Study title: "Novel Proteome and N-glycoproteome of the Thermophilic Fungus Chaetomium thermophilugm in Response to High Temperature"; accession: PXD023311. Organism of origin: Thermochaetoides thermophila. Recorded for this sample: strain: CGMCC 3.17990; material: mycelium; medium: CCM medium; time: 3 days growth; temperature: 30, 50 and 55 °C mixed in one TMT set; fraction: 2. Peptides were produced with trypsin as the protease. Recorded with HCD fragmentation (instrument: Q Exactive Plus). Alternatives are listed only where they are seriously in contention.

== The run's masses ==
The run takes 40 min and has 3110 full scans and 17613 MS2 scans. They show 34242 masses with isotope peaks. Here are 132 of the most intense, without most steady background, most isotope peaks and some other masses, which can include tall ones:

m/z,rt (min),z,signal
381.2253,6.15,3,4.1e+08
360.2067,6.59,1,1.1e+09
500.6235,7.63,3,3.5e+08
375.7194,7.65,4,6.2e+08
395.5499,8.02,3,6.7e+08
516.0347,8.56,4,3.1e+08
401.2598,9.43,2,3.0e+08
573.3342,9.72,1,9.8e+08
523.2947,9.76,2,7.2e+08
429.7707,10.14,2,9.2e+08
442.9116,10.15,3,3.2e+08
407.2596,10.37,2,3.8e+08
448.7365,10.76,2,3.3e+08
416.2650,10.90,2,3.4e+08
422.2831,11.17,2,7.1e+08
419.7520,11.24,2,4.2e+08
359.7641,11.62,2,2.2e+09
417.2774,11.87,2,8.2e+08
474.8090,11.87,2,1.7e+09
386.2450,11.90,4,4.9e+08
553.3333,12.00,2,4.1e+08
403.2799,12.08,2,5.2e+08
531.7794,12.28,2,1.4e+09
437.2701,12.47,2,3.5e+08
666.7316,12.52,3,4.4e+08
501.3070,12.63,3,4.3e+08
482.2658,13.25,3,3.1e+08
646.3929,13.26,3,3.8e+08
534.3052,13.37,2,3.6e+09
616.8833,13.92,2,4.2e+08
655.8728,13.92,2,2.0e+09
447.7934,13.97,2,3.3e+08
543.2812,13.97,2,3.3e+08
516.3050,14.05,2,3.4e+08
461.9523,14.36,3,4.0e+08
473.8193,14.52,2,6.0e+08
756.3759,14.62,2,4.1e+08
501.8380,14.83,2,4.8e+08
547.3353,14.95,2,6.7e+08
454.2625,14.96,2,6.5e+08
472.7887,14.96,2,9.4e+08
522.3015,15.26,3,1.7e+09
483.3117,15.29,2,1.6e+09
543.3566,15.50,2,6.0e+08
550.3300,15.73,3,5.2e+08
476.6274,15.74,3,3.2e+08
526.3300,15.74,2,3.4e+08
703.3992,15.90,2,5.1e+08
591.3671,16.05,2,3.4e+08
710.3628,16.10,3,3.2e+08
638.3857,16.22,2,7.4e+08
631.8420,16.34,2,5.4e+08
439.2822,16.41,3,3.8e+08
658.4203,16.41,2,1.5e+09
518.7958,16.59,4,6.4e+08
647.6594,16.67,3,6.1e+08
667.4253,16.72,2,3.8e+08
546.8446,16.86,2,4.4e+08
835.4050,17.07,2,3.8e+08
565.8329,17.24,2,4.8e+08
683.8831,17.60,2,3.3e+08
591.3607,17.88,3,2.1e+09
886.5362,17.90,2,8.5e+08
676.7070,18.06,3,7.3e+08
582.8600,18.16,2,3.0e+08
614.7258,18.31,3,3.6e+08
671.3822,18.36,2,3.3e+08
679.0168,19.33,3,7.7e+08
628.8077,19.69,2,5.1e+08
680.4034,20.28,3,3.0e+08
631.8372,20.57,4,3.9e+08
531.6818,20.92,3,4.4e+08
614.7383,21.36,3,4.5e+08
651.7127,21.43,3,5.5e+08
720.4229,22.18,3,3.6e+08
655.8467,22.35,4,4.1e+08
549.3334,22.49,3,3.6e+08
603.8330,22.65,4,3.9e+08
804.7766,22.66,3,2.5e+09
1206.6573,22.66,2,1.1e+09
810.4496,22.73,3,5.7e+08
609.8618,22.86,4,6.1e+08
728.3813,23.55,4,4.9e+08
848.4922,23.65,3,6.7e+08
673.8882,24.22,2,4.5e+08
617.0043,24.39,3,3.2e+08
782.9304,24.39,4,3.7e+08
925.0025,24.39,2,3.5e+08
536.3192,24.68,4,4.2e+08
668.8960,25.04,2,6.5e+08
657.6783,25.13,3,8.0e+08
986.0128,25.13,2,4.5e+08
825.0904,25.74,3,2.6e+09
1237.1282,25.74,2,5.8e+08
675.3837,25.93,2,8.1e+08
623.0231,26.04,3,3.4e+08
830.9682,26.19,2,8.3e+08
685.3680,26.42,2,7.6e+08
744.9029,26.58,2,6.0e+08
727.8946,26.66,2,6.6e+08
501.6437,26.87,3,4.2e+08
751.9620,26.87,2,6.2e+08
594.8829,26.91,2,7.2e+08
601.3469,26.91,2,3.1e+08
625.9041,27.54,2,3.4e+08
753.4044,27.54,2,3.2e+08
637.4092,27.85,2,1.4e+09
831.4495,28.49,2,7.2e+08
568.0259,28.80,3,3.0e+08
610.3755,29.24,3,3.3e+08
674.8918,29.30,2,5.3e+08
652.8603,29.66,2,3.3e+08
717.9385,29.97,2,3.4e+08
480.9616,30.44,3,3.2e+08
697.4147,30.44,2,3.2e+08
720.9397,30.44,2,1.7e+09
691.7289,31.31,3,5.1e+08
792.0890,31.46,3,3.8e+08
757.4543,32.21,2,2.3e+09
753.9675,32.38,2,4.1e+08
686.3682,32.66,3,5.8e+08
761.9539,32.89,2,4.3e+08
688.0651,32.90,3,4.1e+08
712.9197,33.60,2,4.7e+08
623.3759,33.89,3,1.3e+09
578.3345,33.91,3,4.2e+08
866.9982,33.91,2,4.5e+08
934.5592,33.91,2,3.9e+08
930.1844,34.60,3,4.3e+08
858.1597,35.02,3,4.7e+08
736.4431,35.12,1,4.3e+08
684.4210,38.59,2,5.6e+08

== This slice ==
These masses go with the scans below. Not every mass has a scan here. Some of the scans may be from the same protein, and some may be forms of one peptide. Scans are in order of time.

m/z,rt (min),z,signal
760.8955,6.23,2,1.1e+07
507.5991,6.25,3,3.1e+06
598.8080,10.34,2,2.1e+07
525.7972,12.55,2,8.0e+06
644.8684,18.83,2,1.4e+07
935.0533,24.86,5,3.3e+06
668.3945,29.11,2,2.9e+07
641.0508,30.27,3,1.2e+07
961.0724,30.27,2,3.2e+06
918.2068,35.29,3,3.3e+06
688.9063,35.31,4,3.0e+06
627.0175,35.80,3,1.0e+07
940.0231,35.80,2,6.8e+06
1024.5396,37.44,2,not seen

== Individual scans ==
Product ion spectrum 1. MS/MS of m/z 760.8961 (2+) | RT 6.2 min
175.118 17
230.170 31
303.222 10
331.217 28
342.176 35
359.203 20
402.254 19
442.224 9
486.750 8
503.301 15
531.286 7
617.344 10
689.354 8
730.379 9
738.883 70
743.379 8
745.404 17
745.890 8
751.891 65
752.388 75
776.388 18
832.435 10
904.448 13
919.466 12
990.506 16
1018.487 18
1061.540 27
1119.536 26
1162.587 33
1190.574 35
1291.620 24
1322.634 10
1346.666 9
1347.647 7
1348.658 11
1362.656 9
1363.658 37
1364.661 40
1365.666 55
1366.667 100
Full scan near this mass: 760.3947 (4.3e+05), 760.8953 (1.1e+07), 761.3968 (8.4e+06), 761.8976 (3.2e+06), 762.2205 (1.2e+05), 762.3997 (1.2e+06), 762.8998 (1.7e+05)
Proposed sequence: (+229.16)-TATNQSSAATPSR
Confidence in the match: 0.99
Fragment ions: 175.12 -> y(1); 230.17 -> intact tag; 303.22 -> a(1); 331.22 -> b(1); 342.18 -> y(3)-NH3; 359.20 -> y(3); 402.25 -> b(2); 503.30 -> b(3); 531.29 -> y(5); 617.34 -> b(4); 689.35 -> y(7); 745.40 -> b(5); 751.89 -> parent-H2O++; 752.39 -> parent-NH3++; 776.39 -> y(8); 832.44 -> b(6); 904.45 -> y(9); 919.47 -> b(7); 990.51 -> b(8); 1018.49 -> y(10); 1061.54 -> b(9); 1119.54 -> y(11); 1162.59 -> b(10); 1190.57 -> y(12); 1346.67 -> b(12)

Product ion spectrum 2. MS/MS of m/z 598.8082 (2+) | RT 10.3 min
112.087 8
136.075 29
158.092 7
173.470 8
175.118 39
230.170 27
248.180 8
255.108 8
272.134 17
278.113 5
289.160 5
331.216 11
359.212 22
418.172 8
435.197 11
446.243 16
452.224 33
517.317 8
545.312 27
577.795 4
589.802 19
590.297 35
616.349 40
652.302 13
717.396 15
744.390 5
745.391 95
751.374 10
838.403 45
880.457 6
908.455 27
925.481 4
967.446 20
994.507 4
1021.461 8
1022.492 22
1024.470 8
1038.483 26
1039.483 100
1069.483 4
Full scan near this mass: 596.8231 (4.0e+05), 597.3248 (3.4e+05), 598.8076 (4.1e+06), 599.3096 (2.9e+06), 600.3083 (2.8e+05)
Proposed sequence: (+229.16)-ESVAEYNR
Confidence in the match: 0.99
Fragment ions: 112.09 -> imm R-NH3; 136.08 -> imm Y; 158.09 -> y(1)-NH3; 175.12 -> y(1); 230.17 -> intact tag; 272.13 -> y(2)-NH3; 278.11 -> int YN; 289.16 -> y(2); 331.22 -> a(1); 359.21 -> b(1); 435.20 -> y(3)-NH3; 446.24 -> b(2); 452.22 -> y(3); 517.32 -> a(3); 545.31 -> b(3); 589.80 -> parent-H2O++; 590.30 -> parent-NH3++; 616.35 -> b(4); 652.30 -> y(5); 717.40 -> a(5); 745.39 -> b(5); 751.37 -> y(6); 838.40 -> y(7); 880.46 -> a(6); 908.46 -> b(6); 994.51 -> a(7); 1022.49 -> b(7)

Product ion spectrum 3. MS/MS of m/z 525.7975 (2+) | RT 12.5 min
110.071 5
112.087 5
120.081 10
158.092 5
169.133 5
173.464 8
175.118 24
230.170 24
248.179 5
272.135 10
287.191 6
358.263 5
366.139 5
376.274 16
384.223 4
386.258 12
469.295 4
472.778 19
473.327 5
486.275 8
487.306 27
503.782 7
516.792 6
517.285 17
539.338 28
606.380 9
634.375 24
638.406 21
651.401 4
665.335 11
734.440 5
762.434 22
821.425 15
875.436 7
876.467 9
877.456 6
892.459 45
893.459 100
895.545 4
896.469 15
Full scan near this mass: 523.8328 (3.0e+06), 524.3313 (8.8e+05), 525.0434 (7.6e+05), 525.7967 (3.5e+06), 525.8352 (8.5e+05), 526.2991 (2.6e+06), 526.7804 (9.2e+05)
Proposed sequence: (+229.16)-GVTFQNR
Confidence in the match: 0.99
Fragment ions: 112.09 -> imm R-NH3; 120.08 -> imm F; 158.09 -> y(1)-NH3; 175.12 -> y(1); 230.17 -> intact tag; 272.14 -> y(2)-NH3; 287.19 -> b(1); 358.26 -> a(2); 386.26 -> b(2); 469.30 -> b(3)-H2O; 487.31 -> b(3); 516.79 -> parent-H2O++; 517.29 -> parent-NH3++; 606.38 -> a(4); 634.38 -> b(4); 665.34 -> y(5); 734.44 -> a(5); 762.43 -> b(5); 876.47 -> b(6)

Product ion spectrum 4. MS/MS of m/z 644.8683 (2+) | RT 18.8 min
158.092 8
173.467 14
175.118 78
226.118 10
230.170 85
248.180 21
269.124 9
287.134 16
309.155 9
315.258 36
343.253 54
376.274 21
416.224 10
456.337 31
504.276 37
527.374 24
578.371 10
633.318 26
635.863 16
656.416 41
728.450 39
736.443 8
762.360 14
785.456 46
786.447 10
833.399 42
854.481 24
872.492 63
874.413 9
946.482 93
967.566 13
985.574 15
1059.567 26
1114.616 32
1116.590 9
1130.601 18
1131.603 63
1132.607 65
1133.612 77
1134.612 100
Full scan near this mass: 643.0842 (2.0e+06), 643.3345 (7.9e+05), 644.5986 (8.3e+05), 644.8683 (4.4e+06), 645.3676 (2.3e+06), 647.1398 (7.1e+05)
Proposed sequence: (+229.16)-IIAEESIER
Confidence in the match: 0.99
Fragment ions: 158.09 -> y(1)-NH3; 175.12 -> y(1); 230.17 -> intact tag; 287.13 -> y(2)-NH3; 315.26 -> a(1); 343.25 -> b(1); 456.34 -> b(2); 504.28 -> y(4); 527.37 -> b(3); 633.32 -> y(5); 635.86 -> parent-H2O++; 656.42 -> b(4); 762.36 -> y(6); 785.46 -> b(5); 833.40 -> y(7); 854.48 -> b(6)-H2O; 872.49 -> b(6); 946.48 -> y(8); 967.57 -> b(7)-H2O; 985.57 -> b(7); 1114.62 -> b(8)

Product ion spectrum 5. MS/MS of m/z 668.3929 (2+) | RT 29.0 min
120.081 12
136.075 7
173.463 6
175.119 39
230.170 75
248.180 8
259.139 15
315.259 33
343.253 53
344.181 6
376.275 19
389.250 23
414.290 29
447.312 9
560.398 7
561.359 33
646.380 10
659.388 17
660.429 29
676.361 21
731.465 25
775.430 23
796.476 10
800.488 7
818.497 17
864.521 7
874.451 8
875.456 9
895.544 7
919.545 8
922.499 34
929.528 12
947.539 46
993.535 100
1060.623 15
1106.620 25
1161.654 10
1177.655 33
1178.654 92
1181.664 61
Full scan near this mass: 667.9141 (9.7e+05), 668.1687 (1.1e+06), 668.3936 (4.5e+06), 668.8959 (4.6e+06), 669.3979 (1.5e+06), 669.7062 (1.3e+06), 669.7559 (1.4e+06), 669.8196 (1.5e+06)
Proposed sequence: (+229.16)-IAFVASELTR
Confidence in the match: 0.99
Fragment ions: 120.08 -> imm F; 175.12 -> y(1); 230.17 -> intact tag; 259.14 -> y(2)-NH3; 315.26 -> a(1); 343.25 -> b(1); 344.18 -> int ELT; 389.25 -> y(3); 414.29 -> b(2); 561.36 -> b(3); 659.39 -> parent-H2O++; 660.43 -> b(4); 676.36 -> y(6); 731.47 -> b(5); 775.43 -> y(7); 800.49 -> b(6)-H2O; 818.50 -> b(6); 919.55 -> a(7); 922.50 -> y(8); 929.53 -> b(7)-H2O; 947.54 -> b(7); 993.54 -> y(9); 1060.62 -> b(8)

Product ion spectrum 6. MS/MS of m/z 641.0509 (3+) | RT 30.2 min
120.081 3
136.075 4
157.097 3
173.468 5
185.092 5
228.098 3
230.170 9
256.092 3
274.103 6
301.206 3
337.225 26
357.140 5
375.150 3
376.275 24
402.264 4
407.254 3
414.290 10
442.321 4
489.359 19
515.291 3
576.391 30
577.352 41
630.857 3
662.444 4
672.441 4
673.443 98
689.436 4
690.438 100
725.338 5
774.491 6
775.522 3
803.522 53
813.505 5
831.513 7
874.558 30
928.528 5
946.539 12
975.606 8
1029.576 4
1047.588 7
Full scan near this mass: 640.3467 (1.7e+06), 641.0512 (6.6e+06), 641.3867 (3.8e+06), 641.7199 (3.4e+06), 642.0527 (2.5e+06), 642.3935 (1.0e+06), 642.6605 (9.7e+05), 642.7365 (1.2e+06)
Proposed sequence: (+229.16)-ALYLIATN(+0.98)GTPSLK(+229.16)
Confidence in the match: 0.99
Fragment ions: 136.08 -> imm Y; 157.10 -> int PS-CO; 185.09 -> int PS; 230.17 -> intact tag; 256.09 -> int TN(+0.98)G-H2O; 274.10 -> int TN(+0.98)G; 301.21 -> b(1); 337.23 -> y(4)++; 375.15 -> int TN(+0.98)GT; 376.28 -> y(1); 407.25 -> y(6)-H2O++; 414.29 -> b(2); 489.36 -> y(2); 515.29 -> y(8)-H2O++; 576.39 -> y(3); 577.35 -> b(3); 662.44 -> a(4); 673.44 -> y(4); 690.44 -> b(4); 774.49 -> y(5); 775.52 -> a(5); 803.52 -> b(5); 813.51 -> y(6)-H2O; 831.51 -> y(6); 874.56 -> b(6); 928.53 -> y(7)-H2O; 946.54 -> y(7); 975.61 -> b(7); 1029.58 -> y(8)-H2O; 1047.59 -> y(8)

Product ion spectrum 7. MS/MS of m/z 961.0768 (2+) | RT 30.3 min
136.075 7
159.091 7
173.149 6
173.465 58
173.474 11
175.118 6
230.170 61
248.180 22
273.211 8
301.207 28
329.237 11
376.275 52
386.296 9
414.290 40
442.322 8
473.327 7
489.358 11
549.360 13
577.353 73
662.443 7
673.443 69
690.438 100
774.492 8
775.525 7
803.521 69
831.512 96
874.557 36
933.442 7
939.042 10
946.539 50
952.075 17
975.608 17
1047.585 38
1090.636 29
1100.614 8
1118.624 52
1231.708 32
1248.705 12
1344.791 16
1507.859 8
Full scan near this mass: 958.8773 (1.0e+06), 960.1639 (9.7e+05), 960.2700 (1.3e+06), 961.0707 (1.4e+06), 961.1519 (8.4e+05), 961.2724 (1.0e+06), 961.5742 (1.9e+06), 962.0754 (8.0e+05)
The same neutral mass as scan 6, in a different charge state and at about the same time. Shared peaks include that scan's b(7), y(1), y(2), y(4), y(5), y(6), y(7) and y(8).
Proposed sequence: (+229.16)-ALYLIATN(+0.98)GTPSLK(+229.16)
Confidence in the match: 0.99
Fragment ions: 136.08 -> imm Y; 230.17 -> intact tag; 273.21 -> a(1); 301.21 -> b(1); 376.28 -> y(1); 386.30 -> a(2); 414.29 -> b(2); 489.36 -> y(2); 549.36 -> a(3); 577.35 -> b(3); 662.44 -> a(4); 673.44 -> y(4); 690.44 -> b(4); 774.49 -> y(5); 775.53 -> a(5); 803.52 -> b(5); 831.51 -> y(6); 874.56 -> b(6); 946.54 -> y(7); 952.08 -> parent-H2O++; 975.61 -> b(7); 1047.59 -> y(8); 1090.64 -> b(8); 1100.61 -> y(9)-H2O; 1118.62 -> y(9); 1231.71 -> y(10); 1248.71 -> b(10); 1344.79 -> y(11); 1507.86 -> y(12)

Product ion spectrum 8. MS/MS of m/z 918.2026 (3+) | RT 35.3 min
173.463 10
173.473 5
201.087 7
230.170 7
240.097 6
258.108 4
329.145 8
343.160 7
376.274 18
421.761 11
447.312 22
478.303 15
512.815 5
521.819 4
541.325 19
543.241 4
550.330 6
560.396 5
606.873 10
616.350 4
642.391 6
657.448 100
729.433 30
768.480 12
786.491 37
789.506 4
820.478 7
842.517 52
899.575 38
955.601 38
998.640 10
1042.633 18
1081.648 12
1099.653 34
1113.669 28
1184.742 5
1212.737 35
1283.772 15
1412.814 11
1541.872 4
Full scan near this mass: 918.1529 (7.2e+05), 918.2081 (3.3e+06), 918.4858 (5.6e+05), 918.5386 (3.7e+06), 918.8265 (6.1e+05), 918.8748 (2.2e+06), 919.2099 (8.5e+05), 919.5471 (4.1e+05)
Proposed sequence: (+229.16)-VTEGLLLSGIAEQVDVIEPIAK(+229.16)
Confidence in the match: 0.99
Fragment ions: 201.09 -> int AE; 230.17 -> intact tag; 240.10 -> int EQ-H2O; 258.11 -> int EQ; 329.15 -> int AEQ; 343.16 -> int QVD; 376.27 -> y(1); 447.31 -> y(2); 560.40 -> y(3); 606.87 -> y(9)++; 616.35 -> b(4); 657.45 -> y(4); 729.43 -> b(5); 768.48 -> y(5)-H2O; 786.49 -> y(5); 842.52 -> b(6); 899.58 -> y(6); 955.60 -> b(7); 998.64 -> y(7); 1042.63 -> b(8); 1081.65 -> b(9)-H2O; 1099.65 -> b(9); 1113.67 -> y(8); 1184.74 -> a(10); 1212.74 -> b(10); 1283.77 -> b(11); 1412.81 -> b(12)

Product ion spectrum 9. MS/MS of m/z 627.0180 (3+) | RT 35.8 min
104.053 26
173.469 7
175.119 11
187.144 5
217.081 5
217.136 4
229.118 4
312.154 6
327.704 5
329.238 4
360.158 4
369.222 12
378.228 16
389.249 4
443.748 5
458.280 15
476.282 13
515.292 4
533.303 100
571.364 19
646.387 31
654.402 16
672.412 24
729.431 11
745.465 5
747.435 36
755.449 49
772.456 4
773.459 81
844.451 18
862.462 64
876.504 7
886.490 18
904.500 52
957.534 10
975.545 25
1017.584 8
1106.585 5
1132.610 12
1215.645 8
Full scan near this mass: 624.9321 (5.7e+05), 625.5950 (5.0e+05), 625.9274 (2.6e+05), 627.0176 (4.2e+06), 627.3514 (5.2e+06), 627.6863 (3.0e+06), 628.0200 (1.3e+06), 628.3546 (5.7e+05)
Proposed sequence: (+229.16)-VELTTMLDTLGSTLR
Confidence in the match: 0.99
Fragment ions: 104.05 -> imm M; 175.12 -> y(1); 217.08 -> int DT; 229.12 -> int LD; 329.24 -> b(1); 360.16 -> int MLD; 389.25 -> y(3); 458.28 -> b(2); 476.28 -> y(4); 515.29 -> y(5)-H2O; 533.30 -> y(5); 571.36 -> b(3); 646.39 -> y(6); 654.40 -> b(4)-H2O; 672.41 -> b(4); 729.43 -> y(7)-H2O; 745.47 -> a(5); 747.44 -> y(7); 755.45 -> b(5)-H2O; 773.46 -> b(5); 844.45 -> y(8)-H2O; 862.46 -> y(8); 876.50 -> a(6); 886.49 -> b(6)-H2O; 904.50 -> b(6); 957.53 -> y(9)-H2O; 975.55 -> y(9); 1017.58 -> b(7); 1106.59 -> y(10); 1132.61 -> b(8); 1215.65 -> b(9)-H2O

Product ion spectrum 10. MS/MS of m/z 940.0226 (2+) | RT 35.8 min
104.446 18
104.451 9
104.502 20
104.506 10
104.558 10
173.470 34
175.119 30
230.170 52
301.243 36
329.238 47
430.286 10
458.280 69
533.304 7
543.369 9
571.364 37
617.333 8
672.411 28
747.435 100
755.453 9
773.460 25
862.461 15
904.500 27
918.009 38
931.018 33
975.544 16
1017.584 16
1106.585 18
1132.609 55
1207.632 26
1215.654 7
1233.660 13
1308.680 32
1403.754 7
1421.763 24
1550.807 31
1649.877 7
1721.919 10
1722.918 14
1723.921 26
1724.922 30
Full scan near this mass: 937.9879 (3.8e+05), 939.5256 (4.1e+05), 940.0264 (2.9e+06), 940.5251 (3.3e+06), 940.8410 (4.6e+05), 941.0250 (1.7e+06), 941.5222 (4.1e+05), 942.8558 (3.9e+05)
The same neutral mass as scan 9, in a different charge state and at about the same time. Recurring here: that scan's b(7), b(8), y(1), y(5), y(7), y(8), y(9) and y(10).
Proposed sequence: (+229.16)-VELTTMLDTLGSTLR
Confidence in the match: 0.99
Fragment ions: 175.12 -> y(1); 230.17 -> intact tag; 301.24 -> a(1); 329.24 -> b(1); 430.29 -> a(2); 458.28 -> b(2); 533.30 -> y(5); 543.37 -> a(3); 571.36 -> b(3); 672.41 -> b(4); 747.44 -> y(7); 755.45 -> b(5)-H2O; 773.46 -> b(5); 862.46 -> y(8); 904.50 -> b(6); 931.02 -> parent-H2O++; 975.54 -> y(9); 1017.58 -> b(7); 1106.59 -> y(10); 1132.61 -> b(8); 1207.63 -> y(11); 1215.65 -> b(9)-H2O; 1233.66 -> b(9); 1308.68 -> y(12); 1403.75 -> b(11); 1421.76 -> y(13); 1550.81 -> y(14)

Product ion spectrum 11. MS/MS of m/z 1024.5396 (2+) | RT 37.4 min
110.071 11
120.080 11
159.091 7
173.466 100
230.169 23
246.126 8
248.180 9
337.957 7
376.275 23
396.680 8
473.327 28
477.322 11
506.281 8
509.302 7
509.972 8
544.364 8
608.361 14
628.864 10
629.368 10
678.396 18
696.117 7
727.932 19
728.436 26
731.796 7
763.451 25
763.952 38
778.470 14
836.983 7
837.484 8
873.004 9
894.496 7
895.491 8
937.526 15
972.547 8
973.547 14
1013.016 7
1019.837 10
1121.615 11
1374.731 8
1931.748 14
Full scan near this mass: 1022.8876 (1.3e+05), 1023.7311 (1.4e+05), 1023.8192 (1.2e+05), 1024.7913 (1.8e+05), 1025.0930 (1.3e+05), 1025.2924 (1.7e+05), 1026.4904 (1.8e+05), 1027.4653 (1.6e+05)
Proposed sequence: no reliable match

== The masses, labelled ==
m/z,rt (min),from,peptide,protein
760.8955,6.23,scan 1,(+229.16)-TATNQSSAATPSR,non-specific serine/threonine protein kinase (G0S4S4)
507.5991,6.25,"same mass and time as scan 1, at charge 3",(+229.16)-TATNQSSAATPSR,non-specific serine/threonine protein kinase (G0S4S4)
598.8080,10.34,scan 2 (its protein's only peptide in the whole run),(+229.16)-ESVAEYNR,Glycerol-3-phosphate O-acyltransferase-like protein (G0SA73) (rests on one peptide)
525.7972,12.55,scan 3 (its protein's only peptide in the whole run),(+229.16)-GVTFQNR,NADH:flavin oxidoreductase/NADH oxidase N-terminal domain-containing protein (G0S9V6) (rests on one peptide)
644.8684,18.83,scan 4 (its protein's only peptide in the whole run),(+229.16)-IIAEESIER,"3'(2'),5'-bisphosphate nucleotidase (G0S319) (rests on one peptide)"
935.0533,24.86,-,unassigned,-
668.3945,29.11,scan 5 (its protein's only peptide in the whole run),(+229.16)-IAFVASELTR,MET3 (rests on one peptide)
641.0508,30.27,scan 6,(+229.16)-ALYLIATN(+0.98)GTPSLK(+229.16),non-specific serine/threonine protein kinase (G0S4S4)
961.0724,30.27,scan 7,(+229.16)-ALYLIATN(+0.98)GTPSLK(+229.16),non-specific serine/threonine protein kinase (G0S4S4)
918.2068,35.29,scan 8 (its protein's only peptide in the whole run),(+229.16)-VTEGLLLSGIAEQVDVIEPIAK(+229.16),Alpha N-terminal protein methyltransferase 1 (G0S781) (rests on one peptide)
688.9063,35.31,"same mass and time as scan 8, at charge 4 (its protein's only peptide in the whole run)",(+229.16)-VTEGLLLSGIAEQVDVIEPIAK(+229.16),Alpha N-terminal protein methyltransferase 1 (G0S781) (rests on one peptide)
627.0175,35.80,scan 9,(+229.16)-VELTTMLDTLGSTLR,PSD2
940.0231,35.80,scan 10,(+229.16)-VELTTMLDTLGSTLR,PSD2
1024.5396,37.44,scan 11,unassigned,-

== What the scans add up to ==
- Scans 1, 6 and 7: 2 peptides of non-specific serine/threonine protein kinase (CTHT_0023350, G0S4S4, Chaetomium thermophilum). These scans cover residues 298-310 and 773-786 of its 842 residues.